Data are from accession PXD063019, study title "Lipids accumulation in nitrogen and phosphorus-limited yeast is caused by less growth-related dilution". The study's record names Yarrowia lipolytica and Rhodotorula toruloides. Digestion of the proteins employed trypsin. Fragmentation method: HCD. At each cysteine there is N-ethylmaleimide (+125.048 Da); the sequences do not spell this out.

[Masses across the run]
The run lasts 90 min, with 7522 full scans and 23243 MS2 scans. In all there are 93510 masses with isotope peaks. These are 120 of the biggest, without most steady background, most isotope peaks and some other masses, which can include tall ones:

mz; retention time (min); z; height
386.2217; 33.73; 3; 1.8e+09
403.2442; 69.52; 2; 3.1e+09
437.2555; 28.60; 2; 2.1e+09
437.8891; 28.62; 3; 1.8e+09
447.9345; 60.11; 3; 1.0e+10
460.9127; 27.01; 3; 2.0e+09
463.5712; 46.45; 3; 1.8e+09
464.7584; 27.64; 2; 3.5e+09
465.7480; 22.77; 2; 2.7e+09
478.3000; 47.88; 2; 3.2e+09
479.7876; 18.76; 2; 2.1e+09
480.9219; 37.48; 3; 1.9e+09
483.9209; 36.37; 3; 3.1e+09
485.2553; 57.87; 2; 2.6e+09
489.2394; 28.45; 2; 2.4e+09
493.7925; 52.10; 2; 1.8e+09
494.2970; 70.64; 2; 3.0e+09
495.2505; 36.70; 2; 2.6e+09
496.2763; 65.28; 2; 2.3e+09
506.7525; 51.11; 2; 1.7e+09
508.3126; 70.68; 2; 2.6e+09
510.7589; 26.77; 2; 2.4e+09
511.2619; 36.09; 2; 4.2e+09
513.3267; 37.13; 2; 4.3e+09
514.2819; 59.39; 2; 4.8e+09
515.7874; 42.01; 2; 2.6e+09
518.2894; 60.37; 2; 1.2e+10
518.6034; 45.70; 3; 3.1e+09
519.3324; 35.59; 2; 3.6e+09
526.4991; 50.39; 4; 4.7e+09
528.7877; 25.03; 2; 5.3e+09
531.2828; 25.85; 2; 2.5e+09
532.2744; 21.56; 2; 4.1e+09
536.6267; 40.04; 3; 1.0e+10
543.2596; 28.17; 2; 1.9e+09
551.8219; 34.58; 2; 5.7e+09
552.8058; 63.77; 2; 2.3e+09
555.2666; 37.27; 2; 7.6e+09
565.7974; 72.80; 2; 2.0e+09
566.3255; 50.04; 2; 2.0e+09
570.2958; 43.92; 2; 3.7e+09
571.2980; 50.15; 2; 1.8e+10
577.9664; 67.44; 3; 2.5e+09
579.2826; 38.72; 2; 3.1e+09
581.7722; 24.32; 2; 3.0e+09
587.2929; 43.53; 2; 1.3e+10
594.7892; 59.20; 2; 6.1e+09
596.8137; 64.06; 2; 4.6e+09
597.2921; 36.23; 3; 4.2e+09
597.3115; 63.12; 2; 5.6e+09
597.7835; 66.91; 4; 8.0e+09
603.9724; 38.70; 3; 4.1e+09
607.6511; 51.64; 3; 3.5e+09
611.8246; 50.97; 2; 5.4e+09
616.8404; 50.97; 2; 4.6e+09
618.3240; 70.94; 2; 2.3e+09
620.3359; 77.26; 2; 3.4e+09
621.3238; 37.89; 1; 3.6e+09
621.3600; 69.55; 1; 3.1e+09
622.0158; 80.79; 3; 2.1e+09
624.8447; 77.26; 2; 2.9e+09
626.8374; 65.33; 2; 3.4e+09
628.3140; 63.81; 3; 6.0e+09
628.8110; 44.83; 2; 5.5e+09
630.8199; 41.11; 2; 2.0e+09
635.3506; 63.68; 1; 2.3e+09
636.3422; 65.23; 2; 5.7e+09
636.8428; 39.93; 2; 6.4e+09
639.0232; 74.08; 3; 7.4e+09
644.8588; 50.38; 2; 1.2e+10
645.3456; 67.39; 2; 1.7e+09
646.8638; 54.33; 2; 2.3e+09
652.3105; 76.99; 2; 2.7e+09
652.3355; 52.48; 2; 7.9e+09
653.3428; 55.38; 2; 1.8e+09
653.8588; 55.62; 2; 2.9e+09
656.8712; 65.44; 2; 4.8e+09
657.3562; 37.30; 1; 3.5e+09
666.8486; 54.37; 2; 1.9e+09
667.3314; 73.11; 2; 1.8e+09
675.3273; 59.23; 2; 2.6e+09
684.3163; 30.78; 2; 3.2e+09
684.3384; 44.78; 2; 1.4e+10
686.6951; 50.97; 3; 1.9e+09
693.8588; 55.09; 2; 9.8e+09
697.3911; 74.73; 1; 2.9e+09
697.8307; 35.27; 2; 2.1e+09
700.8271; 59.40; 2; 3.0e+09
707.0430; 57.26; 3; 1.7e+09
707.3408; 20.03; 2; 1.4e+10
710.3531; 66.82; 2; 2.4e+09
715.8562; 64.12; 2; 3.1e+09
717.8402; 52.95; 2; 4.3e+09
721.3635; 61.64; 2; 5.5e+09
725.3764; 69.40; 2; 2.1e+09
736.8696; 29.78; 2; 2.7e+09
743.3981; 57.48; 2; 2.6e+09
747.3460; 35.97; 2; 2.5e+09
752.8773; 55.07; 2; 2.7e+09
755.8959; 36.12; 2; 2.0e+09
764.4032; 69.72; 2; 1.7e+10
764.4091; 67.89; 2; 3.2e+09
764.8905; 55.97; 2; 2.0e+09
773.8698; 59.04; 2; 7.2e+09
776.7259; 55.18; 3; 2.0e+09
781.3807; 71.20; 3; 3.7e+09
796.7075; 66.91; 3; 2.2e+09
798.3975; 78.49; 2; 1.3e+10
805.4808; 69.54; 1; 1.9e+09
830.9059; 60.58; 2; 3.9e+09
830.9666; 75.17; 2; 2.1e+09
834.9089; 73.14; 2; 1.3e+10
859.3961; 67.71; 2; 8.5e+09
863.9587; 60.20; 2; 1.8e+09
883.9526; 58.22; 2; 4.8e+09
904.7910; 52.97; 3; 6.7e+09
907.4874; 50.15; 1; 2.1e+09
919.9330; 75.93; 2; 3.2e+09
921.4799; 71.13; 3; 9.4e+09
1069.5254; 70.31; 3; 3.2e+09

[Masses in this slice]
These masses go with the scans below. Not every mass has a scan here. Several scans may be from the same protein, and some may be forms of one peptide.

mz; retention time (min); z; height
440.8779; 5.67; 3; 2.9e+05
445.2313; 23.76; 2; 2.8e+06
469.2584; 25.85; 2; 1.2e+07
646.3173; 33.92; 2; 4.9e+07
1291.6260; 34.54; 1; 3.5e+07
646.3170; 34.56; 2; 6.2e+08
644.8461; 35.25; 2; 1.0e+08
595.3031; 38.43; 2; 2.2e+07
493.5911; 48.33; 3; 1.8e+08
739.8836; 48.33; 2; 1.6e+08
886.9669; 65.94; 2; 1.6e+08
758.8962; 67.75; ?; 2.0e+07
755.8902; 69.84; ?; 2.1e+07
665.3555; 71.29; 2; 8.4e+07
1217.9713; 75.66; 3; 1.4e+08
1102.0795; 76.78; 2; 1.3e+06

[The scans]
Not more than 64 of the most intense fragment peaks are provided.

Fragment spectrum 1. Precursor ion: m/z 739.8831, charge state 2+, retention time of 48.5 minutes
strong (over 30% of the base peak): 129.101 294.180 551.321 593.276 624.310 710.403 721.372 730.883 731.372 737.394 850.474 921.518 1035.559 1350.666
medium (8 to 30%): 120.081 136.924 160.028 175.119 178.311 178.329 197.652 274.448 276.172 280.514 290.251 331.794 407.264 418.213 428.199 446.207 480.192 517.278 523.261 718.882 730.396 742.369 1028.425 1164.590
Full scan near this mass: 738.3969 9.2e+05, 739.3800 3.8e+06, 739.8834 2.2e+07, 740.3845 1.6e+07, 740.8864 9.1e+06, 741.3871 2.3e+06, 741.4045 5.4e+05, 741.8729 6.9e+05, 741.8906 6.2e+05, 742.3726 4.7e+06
Peaks accounted for: {"175.119": "y1", "523.261": "y4", "624.310": "y5", "737.394": "y6", "850.474": "y7", "921.518": "y8", "1035.559": "y9", "1164.590": "y10", "1350.666": "y12", "742.369": "b7", "730.883": "prec-H2O++", "731.372": "prec-NH3++", "120.081": "F immonium"}
Shortlist:
- KGEENAILTSFNR	99%

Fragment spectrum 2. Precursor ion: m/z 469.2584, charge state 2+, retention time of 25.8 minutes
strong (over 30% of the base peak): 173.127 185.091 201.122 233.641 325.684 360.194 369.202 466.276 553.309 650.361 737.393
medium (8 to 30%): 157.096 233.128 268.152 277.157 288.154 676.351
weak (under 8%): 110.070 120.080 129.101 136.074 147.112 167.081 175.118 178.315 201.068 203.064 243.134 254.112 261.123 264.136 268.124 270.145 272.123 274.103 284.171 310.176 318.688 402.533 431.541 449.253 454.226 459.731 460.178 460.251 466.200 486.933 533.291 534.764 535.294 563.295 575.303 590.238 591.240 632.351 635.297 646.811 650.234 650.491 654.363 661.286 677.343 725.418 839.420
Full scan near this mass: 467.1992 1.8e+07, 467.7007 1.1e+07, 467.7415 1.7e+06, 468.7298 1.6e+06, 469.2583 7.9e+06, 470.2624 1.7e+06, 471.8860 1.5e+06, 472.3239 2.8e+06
Peaks accounted for: {"175.118": "y1", "466.276": "y4", "233.641": "y4++", "553.309": "y5", "277.157": "y5++", "650.361": "y6", "325.684": "y6++", "737.393": "y7", "369.202": "y7++", "201.122": "b2", "288.154": "b3", "449.253": "y4-NH3", "535.294": "y5-H2O", "268.152": "y5-H2O++", "632.351": "y6-H2O", "360.194": "y7-H2O++", "270.145": "b3-H2O", "454.226": "b5-H2O", "173.127": "a2", "460.251": "prec-H2O++", "157.096": "int(SP-CO)", "167.081": "int(SP-H2O)", "185.091": "int(SP)", "254.112": "int(SPS-H2O)", "272.123": "int(SPS)"}
Shortlist:
- SLSPSPPPR	85%
- something else	15%

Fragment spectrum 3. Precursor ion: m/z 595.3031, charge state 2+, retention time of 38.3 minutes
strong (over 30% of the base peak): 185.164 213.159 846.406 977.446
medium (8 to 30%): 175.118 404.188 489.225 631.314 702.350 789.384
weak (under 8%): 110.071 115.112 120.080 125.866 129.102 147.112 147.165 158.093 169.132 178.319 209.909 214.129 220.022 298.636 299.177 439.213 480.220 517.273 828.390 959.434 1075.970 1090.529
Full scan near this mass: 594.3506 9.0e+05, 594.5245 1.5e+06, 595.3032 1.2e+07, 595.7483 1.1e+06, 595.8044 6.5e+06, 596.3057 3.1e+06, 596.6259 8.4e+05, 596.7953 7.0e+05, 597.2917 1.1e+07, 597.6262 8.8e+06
Peaks accounted for: {"175.118": "y1", "404.188": "y3", "517.273": "y4", "631.314": "y5", "702.350": "y6", "789.384": "y7", "846.406": "y8", "977.446": "y9", "489.225": "y9++", "1090.529": "y10", "213.159": "b2", "158.093": "y1-NH3", "828.390": "y8-H2O", "959.434": "y9-H2O", "480.220": "y9-H2O++", "185.164": "a2"}
Shortlist:
- VLMGSANINDR	99%

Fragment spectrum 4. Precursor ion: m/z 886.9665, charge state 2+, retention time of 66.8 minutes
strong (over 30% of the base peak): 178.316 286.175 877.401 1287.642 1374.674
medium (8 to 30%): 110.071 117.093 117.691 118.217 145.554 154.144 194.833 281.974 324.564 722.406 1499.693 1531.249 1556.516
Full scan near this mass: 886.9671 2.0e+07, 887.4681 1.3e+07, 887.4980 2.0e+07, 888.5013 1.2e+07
Peaks accounted for: {"877.401": "y9", "1287.642": "y13", "1374.674": "y14", "286.175": "b3"}
Shortlist:
- SVVLSPSLLGSEEGAEAK	60%
- something else	40%

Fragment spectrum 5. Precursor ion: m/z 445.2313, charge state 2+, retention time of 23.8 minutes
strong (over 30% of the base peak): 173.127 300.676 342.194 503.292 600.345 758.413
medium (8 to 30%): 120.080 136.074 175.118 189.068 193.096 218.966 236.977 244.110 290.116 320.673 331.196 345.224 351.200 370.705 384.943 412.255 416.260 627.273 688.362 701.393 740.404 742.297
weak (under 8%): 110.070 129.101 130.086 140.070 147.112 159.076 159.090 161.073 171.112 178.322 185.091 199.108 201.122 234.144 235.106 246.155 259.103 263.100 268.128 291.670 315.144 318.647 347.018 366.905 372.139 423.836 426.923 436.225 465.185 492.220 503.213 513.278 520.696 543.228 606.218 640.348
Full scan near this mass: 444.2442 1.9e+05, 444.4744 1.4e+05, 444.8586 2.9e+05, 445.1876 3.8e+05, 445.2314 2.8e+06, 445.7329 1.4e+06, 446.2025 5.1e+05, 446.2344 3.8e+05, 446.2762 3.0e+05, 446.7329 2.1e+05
Peaks accounted for: {"175.118": "y1", "246.155": "y2", "345.224": "y3", "416.260": "y4", "503.292": "y5", "600.345": "y6", "300.676": "y6++", "701.393": "y7", "351.200": "y7++", "758.413": "y8", "189.068": "b2", "290.116": "b3", "291.670": "y6-H2O++", "342.194": "y7-H2O++", "740.404": "y8-H2O", "370.705": "y8-H2O++", "161.073": "a2", "436.225": "prec-H2O++", "159.076": "int(GT)", "171.112": "int(AV)", "185.091": "int(PS)", "199.108": "int(TP)"}
Shortlist:
- MGTPSAVAR	99%

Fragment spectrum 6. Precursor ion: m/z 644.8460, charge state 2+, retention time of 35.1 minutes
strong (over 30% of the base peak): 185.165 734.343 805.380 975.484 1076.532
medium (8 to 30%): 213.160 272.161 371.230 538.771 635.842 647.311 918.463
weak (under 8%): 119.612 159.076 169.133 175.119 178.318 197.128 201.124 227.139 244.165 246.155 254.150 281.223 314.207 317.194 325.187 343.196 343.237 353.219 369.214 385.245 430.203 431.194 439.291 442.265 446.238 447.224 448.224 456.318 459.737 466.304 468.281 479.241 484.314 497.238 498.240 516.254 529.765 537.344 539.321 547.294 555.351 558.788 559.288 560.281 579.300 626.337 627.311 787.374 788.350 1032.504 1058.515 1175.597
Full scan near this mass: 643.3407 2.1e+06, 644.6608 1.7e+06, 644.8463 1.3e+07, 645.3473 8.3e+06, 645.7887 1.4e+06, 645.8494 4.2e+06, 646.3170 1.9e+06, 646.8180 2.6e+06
Peaks accounted for: {"175.119": "y1", "246.155": "y2", "317.194": "y3", "446.238": "y4", "560.281": "y5", "647.311": "y6", "734.343": "y7", "805.380": "y8", "918.463": "y9", "459.737": "y9++", "975.484": "y10", "1076.532": "y11", "538.771": "y11++", "1175.597": "y12", "213.160": "b2", "314.207": "b3", "371.230": "b4", "484.314": "b5", "555.351": "b6", "787.374": "y8-H2O", "788.350": "y8-NH3", "479.241": "y10-H2O++", "1058.515": "y11-H2O", "529.765": "y11-H2O++", "579.300": "y12-H2O++", "353.219": "b4-H2O", "466.304": "b5-H2O", "537.344": "b6-H2O", "185.165": "a2", "343.237": "a4", "456.318": "a5", "635.842": "prec-H2O++", "159.076": "int(TG)", "201.124": "int(VT)", "254.150": "int(TGL-H2O)", "272.161": "int(TGL)", "343.196": "int(TGLA)"}
Shortlist:
- LVTGLASSNEAAR	99%

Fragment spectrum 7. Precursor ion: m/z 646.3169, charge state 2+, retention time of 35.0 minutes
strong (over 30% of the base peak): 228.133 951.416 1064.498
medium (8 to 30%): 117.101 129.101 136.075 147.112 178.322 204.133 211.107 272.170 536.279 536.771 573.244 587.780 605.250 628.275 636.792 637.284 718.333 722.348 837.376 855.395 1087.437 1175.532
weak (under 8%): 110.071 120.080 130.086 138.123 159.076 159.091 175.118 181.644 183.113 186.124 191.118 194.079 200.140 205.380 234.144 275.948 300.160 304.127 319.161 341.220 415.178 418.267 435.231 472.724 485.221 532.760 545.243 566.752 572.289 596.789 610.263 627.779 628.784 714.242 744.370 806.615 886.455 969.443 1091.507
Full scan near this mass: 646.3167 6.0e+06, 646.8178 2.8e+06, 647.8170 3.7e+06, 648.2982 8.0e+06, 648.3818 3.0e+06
Peaks accounted for: {"175.118": "y1", "272.170": "y2", "435.231": "y3", "536.279": "y4", "722.348": "y6", "837.376": "y7", "951.416": "y8", "1064.498": "y9", "532.760": "y9++", "596.789": "y10++", "228.133": "b2", "341.220": "b3", "1175.532": "y10-NH3", "587.780": "y10-H2O++", "211.107": "b2-NH3", "200.140": "a2", "136.075": "Y immonium"}
Shortlist:
- VQLNDGETYPR	99%

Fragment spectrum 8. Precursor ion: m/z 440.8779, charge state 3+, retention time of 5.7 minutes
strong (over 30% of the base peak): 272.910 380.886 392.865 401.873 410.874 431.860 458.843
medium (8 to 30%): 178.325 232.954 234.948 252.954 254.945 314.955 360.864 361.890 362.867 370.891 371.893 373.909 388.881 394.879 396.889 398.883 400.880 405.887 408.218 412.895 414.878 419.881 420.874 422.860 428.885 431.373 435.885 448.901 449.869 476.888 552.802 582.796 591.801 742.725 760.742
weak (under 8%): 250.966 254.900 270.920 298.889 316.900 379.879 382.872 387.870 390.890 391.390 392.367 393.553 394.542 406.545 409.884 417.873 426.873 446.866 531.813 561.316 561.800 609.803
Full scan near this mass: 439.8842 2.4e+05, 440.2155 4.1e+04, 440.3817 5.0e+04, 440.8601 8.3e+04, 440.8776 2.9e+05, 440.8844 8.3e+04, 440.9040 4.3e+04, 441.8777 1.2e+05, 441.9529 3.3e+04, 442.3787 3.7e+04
Peaks accounted for: no assignments
Shortlist: not identified

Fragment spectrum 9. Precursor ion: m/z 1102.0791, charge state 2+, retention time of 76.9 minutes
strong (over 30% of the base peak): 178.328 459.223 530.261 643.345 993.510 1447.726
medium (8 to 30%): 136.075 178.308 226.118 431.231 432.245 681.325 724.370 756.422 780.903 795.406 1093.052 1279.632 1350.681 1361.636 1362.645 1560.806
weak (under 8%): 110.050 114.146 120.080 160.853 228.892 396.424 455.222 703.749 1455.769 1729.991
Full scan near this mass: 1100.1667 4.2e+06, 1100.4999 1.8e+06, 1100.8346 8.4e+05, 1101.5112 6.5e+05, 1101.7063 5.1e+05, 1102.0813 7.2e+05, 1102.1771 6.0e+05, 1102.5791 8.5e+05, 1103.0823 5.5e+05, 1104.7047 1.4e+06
Peaks accounted for: {"795.406": "y7", "993.510": "y9", "1279.632": "y12", "1350.681": "y13", "1447.726": "y14", "724.370": "y14++", "1560.806": "y15", "780.903": "y15++", "459.223": "b4", "530.261": "b5", "643.345": "b6", "756.422": "b7", "681.325": "y6-NH3", "431.231": "a4", "1093.052": "prec-H2O++", "226.118": "int(QP)", "455.222": "int(PASAQ)", "136.075": "Y immonium"}
Shortlist:
- (-17.03)-QALYAILPASAQPTPPHTSTR	90%

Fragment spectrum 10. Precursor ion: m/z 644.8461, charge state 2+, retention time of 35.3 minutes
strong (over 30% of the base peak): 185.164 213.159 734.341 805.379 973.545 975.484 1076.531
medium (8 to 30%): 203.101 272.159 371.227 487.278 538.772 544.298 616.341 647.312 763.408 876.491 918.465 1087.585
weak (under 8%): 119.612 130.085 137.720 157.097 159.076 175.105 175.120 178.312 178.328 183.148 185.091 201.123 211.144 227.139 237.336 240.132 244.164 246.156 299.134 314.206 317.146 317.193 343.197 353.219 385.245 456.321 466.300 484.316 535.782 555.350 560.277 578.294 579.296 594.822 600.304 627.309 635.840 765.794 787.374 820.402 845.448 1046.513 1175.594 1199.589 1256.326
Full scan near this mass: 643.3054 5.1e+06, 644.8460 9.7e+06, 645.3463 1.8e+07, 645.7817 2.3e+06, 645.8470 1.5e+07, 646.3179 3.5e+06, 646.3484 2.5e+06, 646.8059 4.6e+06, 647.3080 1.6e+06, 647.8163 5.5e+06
Same precursor as scan 6 and at about the same time. Recurring here: scan 6's y6, y7, y8, y9, y10, y11, y11++ and y12.
Peaks accounted for: {"175.120": "y1", "246.156": "y2", "317.193": "y3", "560.277": "y5", "647.312": "y6", "734.341": "y7", "805.379": "y8", "918.465": "y9", "975.484": "y10", "1076.531": "y11", "538.772": "y11++", "1175.594": "y12", "213.159": "b2", "314.206": "b3", "371.227": "b4", "484.316": "b5", "555.350": "b6", "787.374": "y8-H2O", "579.296": "y12-H2O++", "353.219": "b4-H2O", "466.300": "b5-H2O", "185.164": "a2", "635.840": "prec-H2O++", "159.076": "int(TG)", "201.123": "int(VT)", "272.159": "int(TGL)", "343.197": "int(TGLA)"}
Shortlist:
- LVTGLASSNEAAR	99%

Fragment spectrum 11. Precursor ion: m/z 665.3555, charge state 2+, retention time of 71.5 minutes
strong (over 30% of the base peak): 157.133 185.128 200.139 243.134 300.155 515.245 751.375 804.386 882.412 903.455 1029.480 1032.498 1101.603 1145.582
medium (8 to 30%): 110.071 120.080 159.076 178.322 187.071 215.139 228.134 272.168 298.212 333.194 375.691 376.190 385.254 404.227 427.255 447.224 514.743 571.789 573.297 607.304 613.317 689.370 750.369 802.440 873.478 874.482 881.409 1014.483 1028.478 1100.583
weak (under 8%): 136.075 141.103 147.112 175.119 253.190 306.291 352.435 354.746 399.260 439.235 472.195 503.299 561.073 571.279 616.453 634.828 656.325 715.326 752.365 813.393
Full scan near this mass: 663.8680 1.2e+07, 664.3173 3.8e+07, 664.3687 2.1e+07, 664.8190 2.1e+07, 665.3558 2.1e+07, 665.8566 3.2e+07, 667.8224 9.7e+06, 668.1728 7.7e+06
Peaks accounted for: {"147.112": "y1", "333.194": "y2", "404.227": "y3", "503.299": "y4", "689.370": "y6", "804.386": "y7", "903.455": "y8", "1032.498": "y9", "1145.582": "y10", "573.297": "y10++", "185.128": "b2", "298.212": "b3", "427.255": "b4", "1014.483": "y9-H2O", "157.133": "a2", "399.260": "a4", "159.076": "int(DA-CO)", "187.071": "int(DA)", "215.139": "int(LE-CO)", "243.134": "int(LE)"}
Shortlist:
- ALLEVDDAVAWK	99%

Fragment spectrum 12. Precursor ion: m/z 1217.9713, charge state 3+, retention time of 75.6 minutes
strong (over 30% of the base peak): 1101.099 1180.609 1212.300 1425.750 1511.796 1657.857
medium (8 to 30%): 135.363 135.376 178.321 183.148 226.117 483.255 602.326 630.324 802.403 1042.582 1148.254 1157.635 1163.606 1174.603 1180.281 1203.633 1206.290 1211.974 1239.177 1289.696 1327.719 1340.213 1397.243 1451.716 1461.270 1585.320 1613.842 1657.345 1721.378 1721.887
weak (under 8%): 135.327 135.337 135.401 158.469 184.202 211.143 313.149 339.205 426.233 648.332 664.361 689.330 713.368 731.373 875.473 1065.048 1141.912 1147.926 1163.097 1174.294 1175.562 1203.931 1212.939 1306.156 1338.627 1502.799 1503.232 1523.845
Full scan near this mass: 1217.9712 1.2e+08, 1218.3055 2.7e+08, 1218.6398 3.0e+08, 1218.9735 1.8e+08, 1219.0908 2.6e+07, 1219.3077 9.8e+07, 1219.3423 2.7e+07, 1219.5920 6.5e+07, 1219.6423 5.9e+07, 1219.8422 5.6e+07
Peaks accounted for: {"648.332": "y6", "1042.582": "y10", "1327.719": "y13", "664.361": "y13++", "1523.845": "y15", "875.473": "y17++", "1101.099": "y21++", "1157.635": "y22++", "1239.177": "y23++", "1289.696": "y24++", "1340.213": "y25++", "1397.243": "y26++", "1425.750": "y27++", "1461.270": "y28++", "1511.796": "y29++", "1585.320": "y30++", "1613.842": "y31++", "1657.345": "y32++", "1721.378": "y33++", "1147.926": "y33+++", "1180.281": "y34+++", "211.143": "b2", "339.205": "b3", "426.233": "b4", "483.255": "b5", "630.324": "b6", "731.373": "b7", "802.403": "b8", "1175.562": "b12", "1338.627": "b13", "1451.716": "b14", "1065.048": "b20++", "1163.097": "b22++", "1502.799": "b29++", "713.368": "b7-H2O", "183.148": "a2", "602.326": "a6", "1211.974": "prec-H2O+++", "1212.300": "prec-NH3+++", "226.117": "int(PQ)", "313.149": "int(PQS)", "1148.254": "y33+++ M+1", "1163.606": "b22++ M+1", "1180.609": "y34+++ M+1", "1657.857": "y32++ M+1", "1721.887": "y33++ M+1"}
Shortlist:
- LPQSGFTAGNTTYLPRPTPEPVPSTPLAISPTSTR	98%

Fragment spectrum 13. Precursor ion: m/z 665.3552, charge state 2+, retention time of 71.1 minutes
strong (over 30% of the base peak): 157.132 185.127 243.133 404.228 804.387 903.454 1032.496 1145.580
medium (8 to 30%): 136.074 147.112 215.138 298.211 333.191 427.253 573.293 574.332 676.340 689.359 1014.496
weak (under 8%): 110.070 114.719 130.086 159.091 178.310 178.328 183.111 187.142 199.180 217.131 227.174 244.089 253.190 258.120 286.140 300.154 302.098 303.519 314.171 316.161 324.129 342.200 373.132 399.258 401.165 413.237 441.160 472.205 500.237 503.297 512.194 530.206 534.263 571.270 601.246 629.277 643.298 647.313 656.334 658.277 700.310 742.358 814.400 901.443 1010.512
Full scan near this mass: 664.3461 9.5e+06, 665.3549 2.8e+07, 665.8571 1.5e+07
Same precursor as scan 11 and at about the same time. The peaks in common include scan 11's y3, y4, y6, y7, y8, y9, y10 and y10++.
Peaks accounted for: {"147.112": "y1", "333.191": "y2", "404.228": "y3", "503.297": "y4", "574.332": "y5", "689.359": "y6", "804.387": "y7", "903.454": "y8", "1032.496": "y9", "1145.580": "y10", "573.293": "y10++", "185.127": "b2", "298.211": "b3", "427.253": "b4", "130.086": "y1-NH3", "316.161": "y2-NH3", "157.132": "a2", "399.258": "a4", "199.180": "int(LL-CO)", "215.138": "int(LE-CO)", "227.174": "int(LL)", "243.133": "int(LE)", "258.120": "int(AW)", "286.140": "int(DAV)", "302.098": "int(DDA)", "342.200": "int(LEV)", "401.165": "int(VDDA)", "159.091": "W immonium"}
Shortlist:
- ALLEVDDAVAWK	99%

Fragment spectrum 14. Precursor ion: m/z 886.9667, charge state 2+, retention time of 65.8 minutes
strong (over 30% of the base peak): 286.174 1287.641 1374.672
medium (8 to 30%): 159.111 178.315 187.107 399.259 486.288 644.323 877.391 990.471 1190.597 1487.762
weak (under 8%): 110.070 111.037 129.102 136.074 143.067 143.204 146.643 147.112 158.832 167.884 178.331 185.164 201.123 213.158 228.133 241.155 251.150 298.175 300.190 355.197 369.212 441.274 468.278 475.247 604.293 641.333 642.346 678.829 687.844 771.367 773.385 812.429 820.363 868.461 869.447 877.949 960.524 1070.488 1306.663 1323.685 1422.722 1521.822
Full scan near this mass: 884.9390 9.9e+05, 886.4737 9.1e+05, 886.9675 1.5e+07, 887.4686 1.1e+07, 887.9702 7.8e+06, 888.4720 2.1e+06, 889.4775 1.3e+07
Peaks accounted for: {"147.112": "y1", "475.247": "y5", "604.293": "y6", "820.363": "y8", "877.391": "y9", "990.471": "y10", "1190.597": "y12", "1287.641": "y13", "644.323": "y13++", "1374.672": "y14", "687.844": "y14++", "1487.762": "y15", "187.107": "b2", "286.174": "b3", "399.259": "b4", "486.288": "b5", "129.102": "y1-H2O", "201.123": "y2-NH3", "678.829": "y14-H2O++", "468.278": "b5-H2O", "159.111": "a2", "877.949": "prec-H2O++", "185.164": "int(VL-CO)", "213.158": "int(VL)", "298.175": "int(LSP)", "300.190": "int(VLS)"}
Shortlist:
- SVVLSPSLLGSEEGAEAK	99%

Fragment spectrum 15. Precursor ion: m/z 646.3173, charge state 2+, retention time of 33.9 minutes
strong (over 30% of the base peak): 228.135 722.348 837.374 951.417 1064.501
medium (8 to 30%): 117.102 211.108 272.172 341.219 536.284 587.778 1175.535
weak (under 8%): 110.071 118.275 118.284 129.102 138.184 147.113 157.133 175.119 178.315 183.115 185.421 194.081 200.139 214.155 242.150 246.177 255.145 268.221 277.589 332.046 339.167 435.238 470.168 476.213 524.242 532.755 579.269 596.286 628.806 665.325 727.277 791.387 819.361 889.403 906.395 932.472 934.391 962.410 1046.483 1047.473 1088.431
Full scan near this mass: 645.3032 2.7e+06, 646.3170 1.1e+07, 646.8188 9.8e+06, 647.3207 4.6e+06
Same precursor as scan 7. The peaks in common include scan 7's y2, y3, y4, y6, y7, y8, y9 and y9++.
Peaks accounted for: {"175.119": "y1", "272.172": "y2", "435.238": "y3", "536.284": "y4", "665.325": "y5", "722.348": "y6", "837.374": "y7", "951.417": "y8", "476.213": "y8++", "1064.501": "y9", "532.755": "y9++", "228.135": "b2", "341.219": "b3", "255.145": "y2-NH3", "819.361": "y7-H2O", "934.391": "y8-NH3", "1046.483": "y9-H2O", "1047.473": "y9-NH3", "524.242": "y9-NH3++", "1175.535": "y10-NH3", "587.778": "y10-H2O++", "211.108": "b2-NH3", "200.139": "a2", "214.155": "int(QL-CO)", "242.150": "int(QL)"}
Shortlist:
- VQLNDGETYPR	99%

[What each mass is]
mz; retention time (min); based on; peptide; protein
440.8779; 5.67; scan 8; not assigned; -
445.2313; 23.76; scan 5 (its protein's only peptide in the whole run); MGTPSAVAR; Leucine-rich repeat-containing protein 40 (A0A0K3CF64) (rests on one peptide)
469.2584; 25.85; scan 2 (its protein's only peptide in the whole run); SLSPSPPPR; BY PROTMAP: gi|472584660|gb|EMS22246.1| BUD22 family protein [Rhodosporidium toruloides NP11] gi|647399234|emb|CDR43799.1| RHTO0S08e05886g1_1 [Rhodosporidium toruloides] (A0A0K3CIN3) (rests on one peptide)
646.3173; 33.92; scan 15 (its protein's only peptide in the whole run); VQLNDGETYPR; NADP-dependent oxidoreductase domain-containing protein (A0A2T0AB09) (rests on one peptide)
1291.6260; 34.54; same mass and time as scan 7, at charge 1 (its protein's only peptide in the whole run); VQLNDGETYPR; NADP-dependent oxidoreductase domain-containing protein (A0A2T0AB09) (rests on one peptide)
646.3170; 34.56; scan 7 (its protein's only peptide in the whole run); VQLNDGETYPR; NADP-dependent oxidoreductase domain-containing protein (A0A2T0AB09) (rests on one peptide)
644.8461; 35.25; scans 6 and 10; LVTGLASSNEAAR; BY PROTMAP: gi|472587693|gb|EMS25189.1| DNA polymerase phi subunit [Rhodosporidium toruloides NP11] gi|647398750|emb|CDR42965.1| RHTO0S07e05952g1_1 [Rhodosporidium toruloides] (A0A0K3CL55)
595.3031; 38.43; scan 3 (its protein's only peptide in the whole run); VLMGSANINDR; Phospholipase (A0A2T0A4I3) (rests on one peptide)
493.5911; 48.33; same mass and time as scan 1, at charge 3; KGEENAILTSFNR; Aconitate hydratase (A0A511KJN2)
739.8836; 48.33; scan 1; KGEENAILTSFNR; Aconitate hydratase (A0A511KJN2)
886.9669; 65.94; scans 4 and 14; SVVLSPSLLGSEEGAEAK; BY PROTMAP: gi|472587693|gb|EMS25189.1| DNA polymerase phi subunit [Rhodosporidium toruloides NP11] gi|647398750|emb|CDR42965.1| RHTO0S07e05952g1_1 [Rhodosporidium toruloides] (A0A0K3CL55)
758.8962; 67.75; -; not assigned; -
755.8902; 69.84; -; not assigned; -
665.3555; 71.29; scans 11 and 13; ALLEVDDAVAWK; BY PROTMAP: gi|472587693|gb|EMS25189.1| DNA polymerase phi subunit [Rhodosporidium toruloides NP11] gi|647398750|emb|CDR42965.1| RHTO0S07e05952g1_1 [Rhodosporidium toruloides] (A0A0K3CL55)
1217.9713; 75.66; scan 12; LPQSGFTAGNTTYLPRPTPEPVPSTPLAISPTSTR; Aconitate hydratase (A0A511KJN2)
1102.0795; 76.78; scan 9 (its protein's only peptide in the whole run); (-17.03)-QALYAILPASAQPTPPHTSTR; RHTO0S11e04830g1_1 (A0A061B798) (rests on one peptide)

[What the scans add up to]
- Scans 1 and 12: 2 peptides of Aconitate hydratase (Rt10032_c11g4609, A0A511KJN2). These scans cover residues 743-755 and 813-847 of its 1083 residues.
- Scans 6, 10, 11, 13 and 14: 3 peptides of BY PROTMAP: gi|472587693|gb|EMS25189.1| DNA polymerase phi subunit [Rhodosporidium toruloides NP11] gi|647398750|emb|CDR42965.1| RHTO0S07e05952g1_1 [Rhodosporidium toruloides] (FGENESH: predicted gene_7.177, A0A0K3CL55). These scans cover residues 62-74, 181-192 and 471-488 of its 1271 residues. Scan 4 may belong here too.